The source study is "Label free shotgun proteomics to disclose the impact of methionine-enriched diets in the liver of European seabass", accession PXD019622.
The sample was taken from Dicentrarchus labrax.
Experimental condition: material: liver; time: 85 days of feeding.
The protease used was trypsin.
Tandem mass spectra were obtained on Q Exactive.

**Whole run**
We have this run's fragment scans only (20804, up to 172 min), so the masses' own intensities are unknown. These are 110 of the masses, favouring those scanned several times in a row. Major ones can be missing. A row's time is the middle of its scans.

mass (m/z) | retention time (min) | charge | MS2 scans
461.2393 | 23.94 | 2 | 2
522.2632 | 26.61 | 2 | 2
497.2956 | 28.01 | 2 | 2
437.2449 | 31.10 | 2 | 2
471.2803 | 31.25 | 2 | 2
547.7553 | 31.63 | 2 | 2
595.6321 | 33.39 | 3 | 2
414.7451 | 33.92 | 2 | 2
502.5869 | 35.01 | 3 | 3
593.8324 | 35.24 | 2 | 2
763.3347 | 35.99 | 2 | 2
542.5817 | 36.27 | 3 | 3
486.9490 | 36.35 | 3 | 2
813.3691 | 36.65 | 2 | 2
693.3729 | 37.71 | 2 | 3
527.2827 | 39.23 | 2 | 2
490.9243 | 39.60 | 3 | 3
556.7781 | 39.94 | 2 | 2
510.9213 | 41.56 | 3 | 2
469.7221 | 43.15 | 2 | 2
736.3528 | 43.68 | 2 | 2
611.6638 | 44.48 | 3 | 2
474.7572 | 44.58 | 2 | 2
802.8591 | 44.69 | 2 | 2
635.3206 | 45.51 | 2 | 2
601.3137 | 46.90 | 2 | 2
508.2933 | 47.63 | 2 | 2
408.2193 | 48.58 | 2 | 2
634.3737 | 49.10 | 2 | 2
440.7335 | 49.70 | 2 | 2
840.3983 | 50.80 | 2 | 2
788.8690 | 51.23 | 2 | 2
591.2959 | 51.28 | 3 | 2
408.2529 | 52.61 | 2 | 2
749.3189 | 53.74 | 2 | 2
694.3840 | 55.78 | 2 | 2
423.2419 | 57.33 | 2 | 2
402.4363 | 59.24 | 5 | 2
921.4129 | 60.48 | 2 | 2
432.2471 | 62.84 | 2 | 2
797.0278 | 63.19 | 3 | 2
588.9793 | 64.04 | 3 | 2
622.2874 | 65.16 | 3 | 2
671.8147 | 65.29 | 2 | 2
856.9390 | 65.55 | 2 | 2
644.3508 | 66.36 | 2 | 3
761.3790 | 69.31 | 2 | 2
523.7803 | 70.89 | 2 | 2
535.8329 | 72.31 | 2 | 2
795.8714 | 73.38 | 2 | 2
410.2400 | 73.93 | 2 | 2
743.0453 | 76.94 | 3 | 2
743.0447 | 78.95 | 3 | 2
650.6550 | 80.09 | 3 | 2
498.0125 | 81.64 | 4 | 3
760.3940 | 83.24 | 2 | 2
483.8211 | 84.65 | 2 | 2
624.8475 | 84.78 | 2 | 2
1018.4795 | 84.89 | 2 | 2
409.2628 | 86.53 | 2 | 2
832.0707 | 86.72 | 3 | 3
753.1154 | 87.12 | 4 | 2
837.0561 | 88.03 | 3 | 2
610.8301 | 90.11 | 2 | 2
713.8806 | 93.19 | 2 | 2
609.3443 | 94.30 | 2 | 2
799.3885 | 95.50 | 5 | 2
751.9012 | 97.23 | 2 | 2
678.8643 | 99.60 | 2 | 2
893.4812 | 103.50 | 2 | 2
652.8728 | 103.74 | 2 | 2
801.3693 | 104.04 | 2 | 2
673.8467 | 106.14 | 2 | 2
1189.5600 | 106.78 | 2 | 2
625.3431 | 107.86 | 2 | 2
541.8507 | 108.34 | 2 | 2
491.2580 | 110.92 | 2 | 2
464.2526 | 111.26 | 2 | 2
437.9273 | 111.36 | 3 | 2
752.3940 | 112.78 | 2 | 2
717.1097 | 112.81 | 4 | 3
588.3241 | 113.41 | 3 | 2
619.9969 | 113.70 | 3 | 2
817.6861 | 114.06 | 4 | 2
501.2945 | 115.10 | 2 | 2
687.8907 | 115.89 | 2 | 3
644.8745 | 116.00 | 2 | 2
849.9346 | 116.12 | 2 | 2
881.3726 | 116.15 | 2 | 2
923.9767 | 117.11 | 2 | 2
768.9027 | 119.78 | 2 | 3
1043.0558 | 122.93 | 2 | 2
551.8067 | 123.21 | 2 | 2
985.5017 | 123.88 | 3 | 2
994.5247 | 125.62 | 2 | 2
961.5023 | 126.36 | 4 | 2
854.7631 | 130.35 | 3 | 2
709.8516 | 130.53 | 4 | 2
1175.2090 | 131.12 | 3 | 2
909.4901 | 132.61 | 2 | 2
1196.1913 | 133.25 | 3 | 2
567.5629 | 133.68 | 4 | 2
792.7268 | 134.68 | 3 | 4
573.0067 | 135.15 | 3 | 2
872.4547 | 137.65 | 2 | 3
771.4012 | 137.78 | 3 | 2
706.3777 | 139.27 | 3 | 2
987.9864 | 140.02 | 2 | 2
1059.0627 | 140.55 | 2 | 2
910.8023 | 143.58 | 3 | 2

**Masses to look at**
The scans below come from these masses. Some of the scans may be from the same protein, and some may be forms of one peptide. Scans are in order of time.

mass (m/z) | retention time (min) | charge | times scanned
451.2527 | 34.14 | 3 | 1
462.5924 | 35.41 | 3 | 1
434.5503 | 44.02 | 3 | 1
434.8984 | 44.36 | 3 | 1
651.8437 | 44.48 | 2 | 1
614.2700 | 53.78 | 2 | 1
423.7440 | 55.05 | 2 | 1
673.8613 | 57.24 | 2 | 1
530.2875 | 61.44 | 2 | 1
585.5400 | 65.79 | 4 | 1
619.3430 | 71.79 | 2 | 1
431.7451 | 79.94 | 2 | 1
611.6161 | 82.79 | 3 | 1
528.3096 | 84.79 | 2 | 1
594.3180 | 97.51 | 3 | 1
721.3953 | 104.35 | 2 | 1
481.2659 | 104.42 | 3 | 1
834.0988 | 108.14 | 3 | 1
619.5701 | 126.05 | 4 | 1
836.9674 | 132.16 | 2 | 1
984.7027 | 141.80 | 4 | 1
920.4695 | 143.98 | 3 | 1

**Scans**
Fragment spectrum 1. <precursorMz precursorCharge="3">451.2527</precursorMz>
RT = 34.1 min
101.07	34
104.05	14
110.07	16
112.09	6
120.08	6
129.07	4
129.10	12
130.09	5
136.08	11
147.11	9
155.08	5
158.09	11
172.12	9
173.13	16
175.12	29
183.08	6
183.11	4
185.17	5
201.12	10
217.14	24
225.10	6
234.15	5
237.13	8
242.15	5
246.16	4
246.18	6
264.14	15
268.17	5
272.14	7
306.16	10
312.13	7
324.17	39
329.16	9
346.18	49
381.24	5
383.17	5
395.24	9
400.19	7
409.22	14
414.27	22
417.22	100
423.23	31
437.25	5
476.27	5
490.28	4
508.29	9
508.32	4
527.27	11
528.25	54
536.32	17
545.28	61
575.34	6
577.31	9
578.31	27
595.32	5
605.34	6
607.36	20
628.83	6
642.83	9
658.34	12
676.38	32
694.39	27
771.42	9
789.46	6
Suggested sequence: VSHVLASLQAGNR (0.99)
From: Talin 1 (A0A8C4IDA6)
Matched peaks:
Imm-Q 101.07
Imm-H 110.07
Imm-R-NH3 112.09
internal AG 129.07
y1-NH3 158.09
internal SL-CO 173.13
y1 175.12
internal SL-H2O 183.11
internal SL 201.12
internal SH 225.10
internal HV 237.13
internal LQ 242.15
y2-NH3 272.14
b3-H2O 306.16
b3 324.17
y3-NH3 329.16
y3 346.18
b8-H2O++ 395.24
y4-NH3 400.19
y4 417.22
b4 423.23
internal SHVL 437.25
a5 508.32
y5-NH3 528.25
b5 536.32
y5 545.28
b6 607.36
b7-H2O 676.38
b7 694.39
b8-H2O 789.46

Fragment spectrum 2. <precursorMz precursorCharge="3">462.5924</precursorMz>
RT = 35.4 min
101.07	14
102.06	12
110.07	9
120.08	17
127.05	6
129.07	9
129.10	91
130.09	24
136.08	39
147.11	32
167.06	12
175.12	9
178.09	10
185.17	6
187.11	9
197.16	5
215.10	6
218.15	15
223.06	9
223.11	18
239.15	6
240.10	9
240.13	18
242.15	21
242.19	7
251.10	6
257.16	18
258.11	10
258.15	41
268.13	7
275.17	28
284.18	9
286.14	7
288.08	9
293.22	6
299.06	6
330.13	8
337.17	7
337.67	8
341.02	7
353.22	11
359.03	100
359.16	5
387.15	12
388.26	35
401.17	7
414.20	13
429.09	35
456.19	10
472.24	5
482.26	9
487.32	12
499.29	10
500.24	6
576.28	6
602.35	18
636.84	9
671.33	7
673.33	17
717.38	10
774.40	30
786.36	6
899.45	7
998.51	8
Suggested sequence: IKEQLGDDVIQK (0.99)
From: Phosphomannomutase (pmm2, A0A8P4K2Y2)
Matched peaks:
Imm-Q 101.07
Imm-E 102.06
y1-H2O 129.10
y1-NH3 130.09
y1 147.11
b2 242.19
y2-H2O 257.16
y2-NH3 258.15
y2 275.17
internal LGD 286.14
internal GDD 288.08
internal DDV 330.13
b3-H2O 353.22
internal GDDV 387.15
y3 388.26
internal LGDD 401.17
internal QLGD 414.20
b4-NH3 482.26
y4 487.32
b4 499.29
y5 602.35
y11++ 636.84
y6 717.38
y7 774.40
b8 899.45
b9 998.51

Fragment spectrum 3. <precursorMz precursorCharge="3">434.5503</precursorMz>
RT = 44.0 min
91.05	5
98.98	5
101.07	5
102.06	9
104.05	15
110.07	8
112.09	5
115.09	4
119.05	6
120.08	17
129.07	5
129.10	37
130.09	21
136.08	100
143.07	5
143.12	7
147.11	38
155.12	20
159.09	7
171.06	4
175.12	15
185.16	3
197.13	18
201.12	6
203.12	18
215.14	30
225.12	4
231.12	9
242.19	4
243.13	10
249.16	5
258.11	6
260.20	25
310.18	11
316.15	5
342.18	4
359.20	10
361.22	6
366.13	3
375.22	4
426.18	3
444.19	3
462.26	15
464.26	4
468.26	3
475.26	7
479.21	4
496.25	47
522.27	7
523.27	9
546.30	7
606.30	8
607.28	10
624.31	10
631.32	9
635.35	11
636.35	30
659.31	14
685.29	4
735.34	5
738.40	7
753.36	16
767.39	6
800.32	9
Suggested sequence: ELDRYYSDIK (0.95)
From: UDP-glucuronosyltransferase (A0A8C4DCV4)
Matched peaks:
a1 102.06
Imm-R-NH3 112.09
y1-H2O 129.10
y1-NH3 130.09
Imm-Y 136.08
y1 147.11
a2 215.14
b2-H2O 225.12
y2-H2O 242.19
b2 243.13
y2 260.20
internal SDI 316.15
internal YSD 366.13
y3 375.22
y4 462.26
internal YSDI 479.21
b4-H2O 496.25
b5-H2O 659.31

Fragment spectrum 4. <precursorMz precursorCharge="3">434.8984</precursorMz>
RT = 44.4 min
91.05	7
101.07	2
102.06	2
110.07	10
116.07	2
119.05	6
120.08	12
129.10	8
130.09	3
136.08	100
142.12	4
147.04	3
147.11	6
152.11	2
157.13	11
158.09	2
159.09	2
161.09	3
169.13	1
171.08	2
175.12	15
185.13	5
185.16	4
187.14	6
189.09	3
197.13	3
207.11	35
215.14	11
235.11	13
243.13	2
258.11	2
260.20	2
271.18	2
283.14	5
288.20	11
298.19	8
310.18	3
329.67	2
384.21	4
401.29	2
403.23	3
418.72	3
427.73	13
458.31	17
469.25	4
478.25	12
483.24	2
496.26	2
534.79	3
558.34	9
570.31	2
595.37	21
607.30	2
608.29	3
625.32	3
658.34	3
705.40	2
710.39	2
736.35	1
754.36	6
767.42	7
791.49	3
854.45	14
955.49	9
Suggested sequence: YALTSGDHGIIR (0.99)
From: Coatomer subunit alpha (copa, A0A8C4DT67)
Matched peaks:
Imm-H 110.07
Imm-Y 136.08
internal AL-CO 157.13
y1-NH3 158.09
internal TS-CO 161.09
internal TS-H2O 171.08
y1 175.12
internal AL 185.13
internal LT-CO 187.14
internal TS 189.09
internal LT-H2O 197.13
a2 207.11
internal LT 215.14
b2 235.11
y2-NH3 271.18
y2 288.20
y5++ 298.19
y7++ 384.21
y3 401.29
y8-H2O++ 418.72
y8++ 427.73
y4 458.31
y9-H2O++ 469.25
y9++ 478.25
y10++ 534.79
y11++ 570.31
y5 595.37
y6 710.39
y7 767.42
y8 854.45
y9 955.49

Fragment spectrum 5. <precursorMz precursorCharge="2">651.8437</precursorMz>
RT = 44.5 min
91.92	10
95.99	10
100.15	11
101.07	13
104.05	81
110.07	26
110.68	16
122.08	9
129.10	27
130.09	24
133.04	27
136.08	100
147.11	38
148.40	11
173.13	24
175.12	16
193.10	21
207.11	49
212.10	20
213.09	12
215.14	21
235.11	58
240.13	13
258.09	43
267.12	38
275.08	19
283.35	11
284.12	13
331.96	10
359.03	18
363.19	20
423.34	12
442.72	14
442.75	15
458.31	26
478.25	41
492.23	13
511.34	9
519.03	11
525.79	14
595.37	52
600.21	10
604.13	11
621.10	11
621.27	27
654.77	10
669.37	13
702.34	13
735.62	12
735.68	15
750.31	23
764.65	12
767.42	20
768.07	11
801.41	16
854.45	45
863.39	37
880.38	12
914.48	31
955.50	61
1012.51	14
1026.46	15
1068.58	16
Same neutral mass as scan 4, at another charge and at about the same time. The peaks in common include that scan's b2, y1, y4, y5, y7, y8, y9 and y9++.
Suggested sequence: YALTSGDHGIIR (0.99)
From: Coatomer subunit alpha (copa, A0A8C4DT67)
Matched peaks:
Imm-H 110.07
Imm-Y 136.08
y1 175.12
a2 207.11
b2 235.11
y4 458.31
y9++ 478.25
y10-H2O++ 525.79
y5 595.37
y7 767.42
y8 854.45
y9 955.50
y10 1068.58

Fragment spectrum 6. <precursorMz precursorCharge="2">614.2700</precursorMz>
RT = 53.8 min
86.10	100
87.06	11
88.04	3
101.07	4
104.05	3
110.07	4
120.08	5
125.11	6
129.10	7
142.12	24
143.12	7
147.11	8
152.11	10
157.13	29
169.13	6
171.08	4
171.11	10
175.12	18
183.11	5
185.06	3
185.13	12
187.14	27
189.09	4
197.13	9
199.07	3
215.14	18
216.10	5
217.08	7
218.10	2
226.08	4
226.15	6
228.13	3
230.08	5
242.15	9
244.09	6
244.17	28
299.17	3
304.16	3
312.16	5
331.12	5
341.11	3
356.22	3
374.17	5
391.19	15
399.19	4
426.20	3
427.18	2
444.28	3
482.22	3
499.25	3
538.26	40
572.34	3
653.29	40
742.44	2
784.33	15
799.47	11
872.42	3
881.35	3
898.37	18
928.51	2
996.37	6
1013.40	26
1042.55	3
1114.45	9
Suggested sequence: LTDNMDFSER (0.99)
From: UDP-glucuronosyltransferase (A0A8C4DCV4)
Matched peaks:
Imm-L/I 86.10
Imm-N 87.06
Imm-D 88.04
Imm-M 104.05
Imm-F 120.08
y1 175.12
a2 187.14
internal TD-CO 189.09
b2-H2O 197.13
internal TD-H2O 199.07
b2 215.14
internal TD 217.08
internal DN 230.08
y2 304.16
b3-H2O 312.16
internal TDN 331.12
y3-NH3 374.17
y3 391.19
b4-H2O 426.20
b4-NH3 427.18
y4 538.26
y5 653.29
y6 784.33
y7-NH3 881.35
y7 898.37
y8-NH3 996.37
y8 1013.40
y9 1114.45
Likely also present: ALNEGGLQSIPK, charge 2, m/z 613.84; its peaks: y1 147.11, b2 185.13, y2 244.17, b3 299.17, y4 444.28, y5 572.34, y7 742.44, y8 799.47, y9 928.51, y10 1042.55

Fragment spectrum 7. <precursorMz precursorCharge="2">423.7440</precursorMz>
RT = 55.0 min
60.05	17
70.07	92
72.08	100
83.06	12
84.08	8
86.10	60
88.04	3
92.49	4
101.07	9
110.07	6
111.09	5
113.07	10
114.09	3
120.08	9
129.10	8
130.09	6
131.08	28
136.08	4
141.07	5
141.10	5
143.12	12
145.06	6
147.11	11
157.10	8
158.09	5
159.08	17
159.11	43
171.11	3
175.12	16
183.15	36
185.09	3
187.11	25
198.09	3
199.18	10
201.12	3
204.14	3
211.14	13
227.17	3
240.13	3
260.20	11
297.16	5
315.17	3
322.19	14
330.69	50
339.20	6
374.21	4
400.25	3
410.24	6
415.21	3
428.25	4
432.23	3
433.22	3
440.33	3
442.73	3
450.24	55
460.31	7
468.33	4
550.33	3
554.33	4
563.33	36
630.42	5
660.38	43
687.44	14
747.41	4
Suggested sequence: VSPLQFR (0.99)
From: Coatomer subunit alpha (copa, A0A8C4DT67)
Matched peaks:
Imm-S 60.05
Imm-P 70.07
Imm-V 72.08
Imm-L/I 86.10
Imm-Q 101.07
Imm-F 120.08
internal SP-CO 157.10
y1-NH3 158.09
a2 159.11
y1 175.12
internal PL-CO 183.15
internal SP 185.09
b2 187.11
internal PL 211.14
y2 322.19
y5++ 330.69
internal PLQ 339.20
y6++ 374.21
y3-H2O 432.23
y3-NH3 433.22
y3 450.24
y4 563.33
y5 660.38
y6 747.41

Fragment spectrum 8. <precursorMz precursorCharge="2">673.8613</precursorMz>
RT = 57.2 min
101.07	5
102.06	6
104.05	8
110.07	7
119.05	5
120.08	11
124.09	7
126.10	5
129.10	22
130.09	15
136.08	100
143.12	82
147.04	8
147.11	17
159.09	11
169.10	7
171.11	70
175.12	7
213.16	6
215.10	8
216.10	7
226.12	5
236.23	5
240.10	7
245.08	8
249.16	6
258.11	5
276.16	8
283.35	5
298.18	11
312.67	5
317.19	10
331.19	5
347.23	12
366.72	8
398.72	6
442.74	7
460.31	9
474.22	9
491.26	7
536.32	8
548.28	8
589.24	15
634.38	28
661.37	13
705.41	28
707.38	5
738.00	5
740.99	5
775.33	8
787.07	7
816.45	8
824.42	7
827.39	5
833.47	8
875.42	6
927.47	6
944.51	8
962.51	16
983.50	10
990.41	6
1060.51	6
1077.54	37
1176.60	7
Suggested sequence: AVVDEQASSLSLK (0.99)
From: Protein phosphatase 1 regulatory subunit 21 (ppp1r21, A0A8C4EMT4)
Matched peaks:
Imm-Q 101.07
Imm-E 102.06
y1-H2O 129.10
y1-NH3 130.09
a2 143.12
y1 147.11
b2 171.11
internal VD 215.10
internal EQ-H2O 240.10
internal DE 245.08
internal EQ 258.11
y3 347.23
y4 460.31
y6 634.38
y7 705.41
y8-NH3 816.45
y8 833.47
y9-H2O 944.51
y9 962.51
y10-NH3 1060.51
y10 1077.54
y11 1176.60

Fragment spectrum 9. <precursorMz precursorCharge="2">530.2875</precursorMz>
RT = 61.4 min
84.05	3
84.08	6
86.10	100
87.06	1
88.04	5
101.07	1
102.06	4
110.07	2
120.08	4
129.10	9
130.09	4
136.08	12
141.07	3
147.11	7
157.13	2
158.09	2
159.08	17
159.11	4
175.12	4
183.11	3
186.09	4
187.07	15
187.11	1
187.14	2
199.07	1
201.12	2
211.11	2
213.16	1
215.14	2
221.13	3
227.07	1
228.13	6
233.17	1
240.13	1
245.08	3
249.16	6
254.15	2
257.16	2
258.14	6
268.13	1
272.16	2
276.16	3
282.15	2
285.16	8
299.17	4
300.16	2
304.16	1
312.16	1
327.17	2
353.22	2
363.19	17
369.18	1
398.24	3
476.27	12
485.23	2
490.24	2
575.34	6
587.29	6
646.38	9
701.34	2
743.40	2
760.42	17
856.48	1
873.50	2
Suggested sequence: DAINAVISEK (0.99)
From: UDP-glucuronosyltransferase (A0A8C4DCV4)
Matched peaks:
Imm-E-H2O 84.05
Imm-K-NH3 84.08
Imm-L/I 86.10
Imm-N 87.06
a1 88.04
Imm-E 102.06
y1-H2O 129.10
y1-NH3 130.09
y1 147.11
internal NA-CO 158.09
a2 159.08
internal IS-H2O 183.11
internal NA 186.09
b2 187.07
internal IS 201.12
internal VI 213.16
internal IN 228.13
y2-H2O 258.14
a3 272.16
y2 276.16
b3-H2O 282.15
internal NAV 285.16
internal AIN 299.17
b3 300.16
y3 363.19
internal INAV 398.24
y4 476.27
b5 485.23
y5 575.34
y6 646.38
y7-NH3 743.40
y7 760.42
y8-NH3 856.48
y8 873.50

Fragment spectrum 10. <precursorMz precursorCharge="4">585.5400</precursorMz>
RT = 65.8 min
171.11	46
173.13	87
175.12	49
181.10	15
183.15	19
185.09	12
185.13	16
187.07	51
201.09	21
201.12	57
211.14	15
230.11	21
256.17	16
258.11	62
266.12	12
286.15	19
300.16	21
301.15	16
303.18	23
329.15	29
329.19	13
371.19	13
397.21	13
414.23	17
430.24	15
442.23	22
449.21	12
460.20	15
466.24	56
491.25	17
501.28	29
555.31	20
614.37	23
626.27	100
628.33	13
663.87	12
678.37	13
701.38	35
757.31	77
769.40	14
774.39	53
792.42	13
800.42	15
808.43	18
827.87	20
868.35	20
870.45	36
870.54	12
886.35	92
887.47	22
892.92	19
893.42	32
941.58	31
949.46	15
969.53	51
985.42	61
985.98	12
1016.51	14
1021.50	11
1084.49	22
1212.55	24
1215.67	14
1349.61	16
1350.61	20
Suggested sequence: LGEAALLQGHHQVVEMC[+57.0215]YQR (0.99)
From: Coatomer subunit alpha (copa, A0A8C4DT67)
Matched peaks:
b2 171.11
y1 175.12
internal AL 185.13
internal GE 187.07
internal EA 201.09
internal AAL 256.17
internal GEA 258.11
internal HQ 266.12
y2-NH3 286.15
b3 300.16
y2 303.18
internal GEAA 329.15
b4 371.19
a5 414.23
b5 442.23
y3-NH3 449.21
internal QGHH 460.20
y3 466.24
b6 555.31
y4 626.27
b12++ 628.33
y5 757.31
y13-NH3++ 827.87
y6-H2O 868.35
y6 886.35
y14++ 892.92
y14++ iso1 893.42
y15++ 949.46
y7 985.42
y8 1084.49
y9 1212.55
y10 1349.61
y10 iso1 1350.61

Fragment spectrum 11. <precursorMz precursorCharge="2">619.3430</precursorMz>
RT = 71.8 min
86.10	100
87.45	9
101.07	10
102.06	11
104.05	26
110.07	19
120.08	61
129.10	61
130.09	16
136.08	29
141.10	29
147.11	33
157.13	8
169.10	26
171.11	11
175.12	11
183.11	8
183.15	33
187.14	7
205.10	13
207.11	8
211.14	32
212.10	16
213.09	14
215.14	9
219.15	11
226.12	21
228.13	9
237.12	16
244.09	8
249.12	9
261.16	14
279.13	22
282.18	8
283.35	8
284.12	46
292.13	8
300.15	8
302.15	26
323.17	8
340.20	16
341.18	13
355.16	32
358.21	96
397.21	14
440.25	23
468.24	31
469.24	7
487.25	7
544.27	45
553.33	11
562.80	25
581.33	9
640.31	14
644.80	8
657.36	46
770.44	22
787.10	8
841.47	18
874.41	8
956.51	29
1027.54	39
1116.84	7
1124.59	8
Suggested sequence: LPADALLGEPNK (0.99)
From: Long-chain specific acyl-CoA dehydrogenase, mitochondrial (acadl, A0A8C4IX49)
Matched peaks:
Imm-L/I 86.10
Imm-E 102.06
y1-H2O 129.10
y1-NH3 130.09
internal PA-CO 141.10
y1 147.11
internal PA 169.10
internal LG 171.11
a2 183.15
b2 211.14
internal PN 212.10
y2 261.16
b3 282.18
internal PAD 284.12
internal DAL 300.15
y3-H2O 340.20
y3-NH3 341.18
internal PADA 355.16
y3 358.21
b4 397.21
a5 440.25
b5 468.24
y4-H2O 469.24
y4 487.25
y5 544.27
a6 553.33
y11++ 562.80
b6 581.33
y6 657.36
y7 770.44
y8 841.47
y9 956.51
y10 1027.54
y11 1124.59

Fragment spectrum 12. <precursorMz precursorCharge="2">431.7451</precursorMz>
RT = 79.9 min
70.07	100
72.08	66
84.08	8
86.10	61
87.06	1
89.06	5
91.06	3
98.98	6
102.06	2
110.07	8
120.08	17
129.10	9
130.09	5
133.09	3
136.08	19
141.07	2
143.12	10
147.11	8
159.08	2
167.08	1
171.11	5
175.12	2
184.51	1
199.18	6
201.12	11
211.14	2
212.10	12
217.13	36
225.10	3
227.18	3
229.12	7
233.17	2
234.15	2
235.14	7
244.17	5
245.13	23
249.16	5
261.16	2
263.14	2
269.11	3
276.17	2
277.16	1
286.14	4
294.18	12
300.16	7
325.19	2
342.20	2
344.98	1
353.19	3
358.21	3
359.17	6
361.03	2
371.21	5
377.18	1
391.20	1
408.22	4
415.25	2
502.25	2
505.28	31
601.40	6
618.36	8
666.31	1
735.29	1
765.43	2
Suggested sequence: PFLPNFK (0.99)
From: UDP-glucuronosyltransferase (A0A8C4DCV4)
Matched peaks:
Imm-P 70.07
Imm-K-NH3 84.08
Imm-L/I 86.10
Imm-N 87.06
Imm-F 120.08
y1-H2O 129.10
y1-NH3 130.09
y1 147.11
internal LP 211.14
internal PN 212.10
a2 217.13
internal FL-CO 233.17
b2 245.13
internal FL 261.16
y2-H2O 276.17
y2-NH3 277.16
y2 294.18
internal LPN 325.19
b3 358.21
internal PNF 359.17
y3-NH3 391.20
y3 408.22
y4 505.28
y5 618.36
y6 765.43

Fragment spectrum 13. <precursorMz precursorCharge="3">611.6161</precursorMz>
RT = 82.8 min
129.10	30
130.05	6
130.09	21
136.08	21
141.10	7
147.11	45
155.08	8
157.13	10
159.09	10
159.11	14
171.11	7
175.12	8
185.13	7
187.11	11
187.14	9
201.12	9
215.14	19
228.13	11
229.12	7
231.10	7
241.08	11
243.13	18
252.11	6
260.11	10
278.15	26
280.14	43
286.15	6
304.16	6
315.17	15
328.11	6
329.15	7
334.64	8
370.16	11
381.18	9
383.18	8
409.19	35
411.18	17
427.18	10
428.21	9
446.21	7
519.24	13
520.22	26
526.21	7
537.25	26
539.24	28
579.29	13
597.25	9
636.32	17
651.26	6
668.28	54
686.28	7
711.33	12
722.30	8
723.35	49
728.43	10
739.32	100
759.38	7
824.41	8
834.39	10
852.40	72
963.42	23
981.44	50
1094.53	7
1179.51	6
Suggested sequence: AAHMQEALEESVQMMK (0.99)
From: Talin 1 (A0A8C4IDA6)
Matched peaks:
y1-H2O 129.10
y1-NH3 130.09
y1 147.11
internal AL-CO 157.13
internal SV-CO 159.11
internal AL 185.13
internal SV 187.11
internal LE-CO 215.14
internal VQ 228.13
internal LE 243.13
internal MQ 260.11
y2 278.15
b3 280.14
internal SVQ 315.17
internal QEA 329.15
b6++ 334.64
b7++ 370.16
a4 383.18
y3 409.19
b4 411.18
internal SVQM 446.21
y4-H2O 519.24
y4-NH3 520.22
internal HMQE 526.21
y4 537.25
b5 539.24
y5 636.32
b6-NH3 651.26
b6 668.28
a7 711.33
b7-NH3 722.30
y6 723.35
b7 739.32
a8 824.41
b8-H2O 834.39
b8 852.40
b9 981.44
y9 1094.53
b11-H2O 1179.51

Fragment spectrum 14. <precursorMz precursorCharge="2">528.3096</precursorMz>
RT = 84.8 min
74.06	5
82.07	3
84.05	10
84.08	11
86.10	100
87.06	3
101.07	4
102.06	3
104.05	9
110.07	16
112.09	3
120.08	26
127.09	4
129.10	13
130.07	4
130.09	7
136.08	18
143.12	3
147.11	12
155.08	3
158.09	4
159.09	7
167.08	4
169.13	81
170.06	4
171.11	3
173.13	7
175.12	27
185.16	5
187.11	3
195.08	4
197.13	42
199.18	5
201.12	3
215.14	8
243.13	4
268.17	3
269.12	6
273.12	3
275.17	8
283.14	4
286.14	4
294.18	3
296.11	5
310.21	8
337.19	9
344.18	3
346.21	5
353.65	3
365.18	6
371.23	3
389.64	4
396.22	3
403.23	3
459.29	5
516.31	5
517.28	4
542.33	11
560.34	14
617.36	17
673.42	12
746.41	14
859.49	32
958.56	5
Suggested sequence: PVLETLIDR (0.99)
From: UDP-glucuronosyltransferase (A0A8C4DCV4)
Matched peaks:
Imm-T 74.06
Imm-E-H2O 84.05
Imm-L/I 86.10
Imm-E 102.06
Imm-R-NH3 112.09
y1-NH3 158.09
a2 169.13
y1 175.12
b2 197.13
internal TL 215.14
internal LE 243.13
y2-NH3 273.12
b3 310.21
internal LET 344.18
y3 403.23
y4 516.31
y5 617.36
y6 746.41
y7 859.49
y8 958.56

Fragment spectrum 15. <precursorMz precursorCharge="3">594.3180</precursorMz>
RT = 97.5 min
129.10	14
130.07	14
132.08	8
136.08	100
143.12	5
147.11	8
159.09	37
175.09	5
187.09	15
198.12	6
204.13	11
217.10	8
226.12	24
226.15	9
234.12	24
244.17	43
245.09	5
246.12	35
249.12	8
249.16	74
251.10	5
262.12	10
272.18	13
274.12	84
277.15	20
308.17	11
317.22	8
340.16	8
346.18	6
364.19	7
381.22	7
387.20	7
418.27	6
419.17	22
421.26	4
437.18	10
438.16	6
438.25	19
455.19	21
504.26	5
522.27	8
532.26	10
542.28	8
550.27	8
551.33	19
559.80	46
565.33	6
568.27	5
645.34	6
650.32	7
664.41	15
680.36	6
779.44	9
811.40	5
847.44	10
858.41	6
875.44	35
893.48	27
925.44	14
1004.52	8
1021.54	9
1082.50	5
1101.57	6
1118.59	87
Suggested sequence: IYSWIPQNDLLGHPK (0.99)
From: UDP-glucuronosyltransferase (A0A8C4DCV4)
Matched peaks:
y1-H2O 129.10
Imm-Y 136.08
y1 147.11
Imm-W 159.09
internal PQ-CO 198.12
internal PQ 226.12
y2-H2O 226.15
y2 244.17
internal SW-CO 246.12
a2 249.16
internal YS 251.10
internal SW 274.12
b2 277.15
internal LGH 308.17
internal PQN 340.16
b3-H2O 346.18
b3 364.19
y3 381.22
internal SWI 387.20
internal YSW-H2O 419.17
internal LLGH 421.26
internal YSW 437.18
y4 438.25
internal PQND 455.19
a4 522.27
b4-H2O 532.26
b4 550.27
y5 551.33
y10++ 559.80
internal PQNDL 568.27
b5-H2O 645.34
y6 664.41
y7 779.44
y8 893.48
y9-NH3 1004.52
y9 1021.54
y10-NH3 1101.57
y10 1118.59

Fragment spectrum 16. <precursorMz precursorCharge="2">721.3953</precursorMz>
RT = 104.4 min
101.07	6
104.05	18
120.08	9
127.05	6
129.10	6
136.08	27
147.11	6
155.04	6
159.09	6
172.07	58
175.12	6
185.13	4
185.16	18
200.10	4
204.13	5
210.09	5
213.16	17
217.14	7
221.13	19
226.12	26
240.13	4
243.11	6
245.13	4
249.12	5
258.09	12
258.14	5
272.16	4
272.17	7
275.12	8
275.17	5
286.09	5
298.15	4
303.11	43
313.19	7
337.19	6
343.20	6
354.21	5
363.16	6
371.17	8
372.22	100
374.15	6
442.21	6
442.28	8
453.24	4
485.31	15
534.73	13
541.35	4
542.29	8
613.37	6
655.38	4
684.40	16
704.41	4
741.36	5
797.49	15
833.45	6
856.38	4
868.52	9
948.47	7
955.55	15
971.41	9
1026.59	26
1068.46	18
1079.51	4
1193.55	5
Suggested sequence: GNMIASALAQIPQK (0.99)
From: UDP-glucuronosyltransferase (A0A8C4DCV4)
Matched peaks:
Imm-Q 101.07
Imm-M 104.05
y1-H2O 129.10
y1 147.11
b2-NH3 155.04
b2 172.07
internal IA 185.13
internal AQ 200.10
internal MI-CO 217.14
internal PQ 226.12
internal MI 245.13
y2-NH3 258.14
internal IAS 272.16
a3 275.12
y2 275.17
b3-NH3 286.09
b3 303.11
internal LAQ 313.19
internal IASA 343.20
y3-H2O 354.21
y3 372.22
y4 485.31
y5 613.37
y6 684.40
b8-NH3 741.36
y7 797.49
y8 868.52
y9 955.55
y10 1026.59
Likely also present: TFNMDEYVGLPR, charge 2, m/z 721.34; its peaks: y1 175.12, b2 249.12, y2 272.17, b3 363.16, y4 442.28, y5 541.35, y6 704.41, y7 833.45, y8 948.47, y9 1079.51, y10 1193.55

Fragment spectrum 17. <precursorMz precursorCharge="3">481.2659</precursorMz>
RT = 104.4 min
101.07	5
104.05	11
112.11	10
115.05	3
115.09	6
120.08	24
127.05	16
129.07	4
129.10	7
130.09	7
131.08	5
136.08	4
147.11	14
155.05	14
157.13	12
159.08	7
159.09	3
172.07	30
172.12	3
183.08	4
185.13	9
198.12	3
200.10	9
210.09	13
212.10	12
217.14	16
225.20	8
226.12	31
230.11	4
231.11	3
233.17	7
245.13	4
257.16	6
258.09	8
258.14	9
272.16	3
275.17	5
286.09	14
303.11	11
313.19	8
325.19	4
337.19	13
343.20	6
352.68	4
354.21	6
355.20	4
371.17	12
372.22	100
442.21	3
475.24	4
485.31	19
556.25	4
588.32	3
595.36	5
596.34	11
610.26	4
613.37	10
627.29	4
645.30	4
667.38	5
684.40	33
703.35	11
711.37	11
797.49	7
The same neutral mass as scan 16, at another charge and at about the same time. The peaks in common include scan 16's b3, y1, y2, y3, y4, y5, y6 and y7.
Suggested sequence: GNMIASALAQIPQK (0.99)
From: UDP-glucuronosyltransferase (A0A8C4DCV4)
Matched peaks:
Imm-Q 101.07
Imm-M 104.05
y1-H2O 129.10
y1-NH3 130.09
internal AS-CO 131.08
y1 147.11
b2-NH3 155.05
internal IA-CO 157.13
internal AS 159.08
b2 172.07
internal IA 185.13
internal PQ-CO 198.12
internal AQ 200.10
internal ASA-H2O 212.10
internal MI-CO 217.14
internal PQ 226.12
internal ASA 230.11
internal MI 245.13
y2-H2O 257.16
y2-NH3 258.14
internal IAS 272.16
y2 275.17
b3-NH3 286.09
b3 303.11
internal LAQ 313.19
internal IASA 343.20
y3-H2O 354.21
y3-NH3 355.20
y3 372.22
y4 485.31
b6-H2O 556.25
y5-NH3 596.34
y5 613.37
b7-H2O 627.29
b7 645.30
y6-NH3 667.38
y6 684.40
y7 797.49

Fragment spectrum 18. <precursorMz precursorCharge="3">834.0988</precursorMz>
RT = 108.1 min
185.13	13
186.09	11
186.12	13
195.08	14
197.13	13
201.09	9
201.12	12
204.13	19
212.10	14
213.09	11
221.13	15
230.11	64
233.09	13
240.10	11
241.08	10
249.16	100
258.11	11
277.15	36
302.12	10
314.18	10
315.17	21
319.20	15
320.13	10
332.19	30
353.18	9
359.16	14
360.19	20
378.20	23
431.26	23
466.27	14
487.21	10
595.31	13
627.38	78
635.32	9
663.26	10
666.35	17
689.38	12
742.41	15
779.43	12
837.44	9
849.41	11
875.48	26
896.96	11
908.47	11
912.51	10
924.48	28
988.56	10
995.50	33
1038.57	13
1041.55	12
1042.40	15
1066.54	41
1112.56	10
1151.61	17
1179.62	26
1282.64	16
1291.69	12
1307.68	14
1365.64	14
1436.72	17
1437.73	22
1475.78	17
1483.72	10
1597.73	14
Suggested sequence: no peptide assigned

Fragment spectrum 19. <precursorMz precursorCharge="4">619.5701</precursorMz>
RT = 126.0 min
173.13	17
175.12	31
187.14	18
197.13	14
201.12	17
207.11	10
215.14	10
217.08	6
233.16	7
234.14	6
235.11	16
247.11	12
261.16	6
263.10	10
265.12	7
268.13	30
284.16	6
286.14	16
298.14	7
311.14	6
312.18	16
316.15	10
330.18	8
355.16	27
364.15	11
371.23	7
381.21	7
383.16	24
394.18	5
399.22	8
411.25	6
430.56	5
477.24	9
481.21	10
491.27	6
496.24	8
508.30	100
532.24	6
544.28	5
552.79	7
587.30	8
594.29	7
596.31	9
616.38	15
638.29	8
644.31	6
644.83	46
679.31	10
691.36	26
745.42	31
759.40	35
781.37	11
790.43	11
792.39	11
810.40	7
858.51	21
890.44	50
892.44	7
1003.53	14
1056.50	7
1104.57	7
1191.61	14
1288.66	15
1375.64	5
Suggested sequence: VTDFLSFYTLPSTIMNHPVHR (0.99)
From: Glycylpeptide N-tetradecanoyltransferase (nmt1a, A0A8C4HDV4)
Matched peaks:
a2 173.13
y1 175.12
internal TL-CO 187.14
internal PV 197.13
b2 201.12
internal SF-CO 207.11
internal TL 215.14
internal TD 217.08
internal FL-CO 233.16
internal SF 235.11
internal YT-H2O 247.11
internal FL 261.16
internal DF 263.10
internal YT 265.12
internal PST-H2O 268.13
internal PST 286.14
b3-H2O 298.14
internal FY 311.14
y2 312.18
b3 316.15
internal TDF 364.15
internal TLPS 399.22
y3 411.25
internal TDFL 477.24
y4-NH3 491.27
y4 508.30
y9-NH3++ 544.28
y9++ 552.79
y10-H2O++ 587.30
y10++ 596.31
internal PSTIMN 644.31
y11++ 644.83
y6 759.40
b7-H2O 792.39
b7 810.40
y7 890.44
y8 1003.53
b9-H2O 1056.50
y9 1104.57
y10 1191.61
y11 1288.66

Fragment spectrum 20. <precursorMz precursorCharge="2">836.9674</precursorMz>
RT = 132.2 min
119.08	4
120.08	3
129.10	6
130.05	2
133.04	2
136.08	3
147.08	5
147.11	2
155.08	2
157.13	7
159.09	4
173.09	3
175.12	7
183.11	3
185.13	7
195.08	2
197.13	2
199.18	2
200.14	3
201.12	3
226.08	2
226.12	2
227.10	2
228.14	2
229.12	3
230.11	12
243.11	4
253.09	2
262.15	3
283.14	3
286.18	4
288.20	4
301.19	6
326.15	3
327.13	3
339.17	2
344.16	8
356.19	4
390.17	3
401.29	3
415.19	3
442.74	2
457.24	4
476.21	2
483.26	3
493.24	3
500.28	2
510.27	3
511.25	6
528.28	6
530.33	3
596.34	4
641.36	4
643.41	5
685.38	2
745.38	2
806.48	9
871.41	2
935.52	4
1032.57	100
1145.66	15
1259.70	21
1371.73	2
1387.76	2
Suggested sequence: IATQNLPEYLELLR (0.99)
From: Transmembrane protein 214 (tmem214, A0A8C4DE24)
Matched peaks:
Imm-Y 136.08
internal AT-H2O 155.08
a2 157.13
internal AT 173.09
y1 175.12
b2 185.13
internal NL-CO 200.14
internal PE 227.10
internal NL 228.14
internal TQ 230.11
internal QN 243.11
b3 286.18
y2 288.20
internal TQN-H2O 326.15
internal TQN 344.16
internal QNL 356.19
internal PEY 390.17
y3 401.29
internal ATQN 415.19
internal TQNL 457.24
a5 500.28
b5-H2O 510.27
b5-NH3 511.25
b5 528.28
y4 530.33
b6 641.36
y5 643.41
y11-H2O++ 685.38
internal PEYLEL 745.38
y6 806.48
y7 935.52
y8 1032.57
y9 1145.66
y10 1259.70
y11 1387.76

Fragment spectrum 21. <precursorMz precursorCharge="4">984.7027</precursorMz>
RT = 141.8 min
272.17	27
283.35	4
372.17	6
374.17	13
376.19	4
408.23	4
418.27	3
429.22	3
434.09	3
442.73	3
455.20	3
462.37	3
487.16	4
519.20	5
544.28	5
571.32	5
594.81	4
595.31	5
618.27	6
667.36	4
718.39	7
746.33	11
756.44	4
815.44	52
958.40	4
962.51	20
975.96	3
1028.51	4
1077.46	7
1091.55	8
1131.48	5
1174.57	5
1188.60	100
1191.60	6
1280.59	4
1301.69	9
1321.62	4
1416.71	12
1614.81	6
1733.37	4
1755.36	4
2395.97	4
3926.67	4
Suggested sequence: none found

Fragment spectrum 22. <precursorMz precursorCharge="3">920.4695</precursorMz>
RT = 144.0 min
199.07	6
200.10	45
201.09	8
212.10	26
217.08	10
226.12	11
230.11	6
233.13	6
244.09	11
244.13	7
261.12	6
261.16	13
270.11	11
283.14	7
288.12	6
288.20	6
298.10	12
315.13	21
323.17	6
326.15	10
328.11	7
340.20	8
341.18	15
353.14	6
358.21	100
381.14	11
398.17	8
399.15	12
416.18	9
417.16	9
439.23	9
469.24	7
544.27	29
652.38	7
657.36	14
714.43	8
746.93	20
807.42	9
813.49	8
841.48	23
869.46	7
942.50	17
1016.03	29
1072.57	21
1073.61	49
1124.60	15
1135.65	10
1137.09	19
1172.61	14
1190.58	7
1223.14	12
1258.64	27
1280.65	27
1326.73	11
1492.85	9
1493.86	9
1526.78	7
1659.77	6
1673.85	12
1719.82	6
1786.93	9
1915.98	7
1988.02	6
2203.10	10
Compared with scan 11, the neutral mass is about 1521.72 Da heavier. Shared peaks include that scan's y2, y3, y5, y6, y8 and y11.
Suggested sequence: AQDTAELFFEDVRLPADALLGEPNK (0.99)
From: Long-chain specific acyl-CoA dehydrogenase, mitochondrial (acadl, A0A8C4IX49)
Matched peaks:
internal DT-H2O 199.07
b2 200.10
internal AE 201.09
internal PN 212.10
internal DT 217.08
internal QD 244.09
y4++ 244.13
y2 261.16
internal DTA-H2O 270.11
internal DTA 288.12
b3-NH3 298.10
b3 315.13
y3-NH3 341.18
y3 358.21
b4-H2O 398.17
b4-NH3 399.15
b4 416.18
internal DTAE 417.16
y4-H2O 469.24
y5 544.27
y6 657.36
y14++ 746.93
y8 841.48
y17++ 942.50
y18++ 1016.03
y19++ 1072.57
y11 1124.60
y21++ 1172.61
y22++ 1223.14
y23++ 1280.65
y14 1492.85
y14 iso1 1493.86

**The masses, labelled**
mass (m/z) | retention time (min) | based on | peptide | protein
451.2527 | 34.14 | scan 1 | VSHVLASLQAGNR | Talin 1 (A0A8C4IDA6)
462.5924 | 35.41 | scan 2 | IKEQLGDDVIQK | pmm2
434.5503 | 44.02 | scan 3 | ELDRYYSDIK | UDP-glucuronosyltransferase (A0A8C4DCV4)
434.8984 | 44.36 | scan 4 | YALTSGDHGIIR | copa
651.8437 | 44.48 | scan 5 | YALTSGDHGIIR | copa
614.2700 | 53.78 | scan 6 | LTDNMDFSER | UDP-glucuronosyltransferase (A0A8C4DCV4)
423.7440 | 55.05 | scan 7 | VSPLQFR | copa
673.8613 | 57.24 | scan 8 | AVVDEQASSLSLK | ppp1r21
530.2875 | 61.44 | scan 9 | DAINAVISEK | UDP-glucuronosyltransferase (A0A8C4DCV4)
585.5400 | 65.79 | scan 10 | LGEAALLQGHHQVVEMC[+57.0215]YQR | copa
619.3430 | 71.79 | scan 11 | LPADALLGEPNK | acadl
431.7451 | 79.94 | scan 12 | PFLPNFK | UDP-glucuronosyltransferase (A0A8C4DCV4)
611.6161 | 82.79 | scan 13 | AAHMQEALEESVQMMK | Talin 1 (A0A8C4IDA6)
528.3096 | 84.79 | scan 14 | PVLETLIDR | UDP-glucuronosyltransferase (A0A8C4DCV4)
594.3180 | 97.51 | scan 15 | IYSWIPQNDLLGHPK | UDP-glucuronosyltransferase (A0A8C4DCV4)
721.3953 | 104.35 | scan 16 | GNMIASALAQIPQK | UDP-glucuronosyltransferase (A0A8C4DCV4)
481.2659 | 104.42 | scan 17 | GNMIASALAQIPQK | UDP-glucuronosyltransferase (A0A8C4DCV4)
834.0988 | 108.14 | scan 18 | unlabelled | -
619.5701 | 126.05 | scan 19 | VTDFLSFYTLPSTIMNHPVHR | nmt1a
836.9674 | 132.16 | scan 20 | IATQNLPEYLELLR | tmem214
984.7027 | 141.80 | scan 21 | unlabelled | -
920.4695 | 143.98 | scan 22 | AQDTAELFFEDVRLPADALLGEPNK | acadl

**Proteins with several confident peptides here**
- Scans 1 and 13: 2 peptides of Talin 1 (A0A8C4IDA6). These scans cover residues 1813-1828 and 1985-1997 of its 2567 residues.
- Scans 3, 6, 9, 12, 14, 15, 16 and 17: 7 peptides of UDP-glucuronosyltransferase (A0A8C4DCV4). These scans cover residues 41-49, 202-211, 232-241, 270-276, 322-335, 354-368 and 428-437 of its 530 residues.
- Scans 4, 5, 7 and 10: 3 peptides of Coatomer subunit alpha (copa, A0A8C4DT67). These scans cover residues 551-562, 677-696 and 1216-1222 of its 1222 residues.
- Scans 11 and 22: 2 peptides of Long-chain specific acyl-CoA dehydrogenase, mitochondrial (acadl, A0A8C4IX49). These scans cover residues 289-313 of its 464 residues.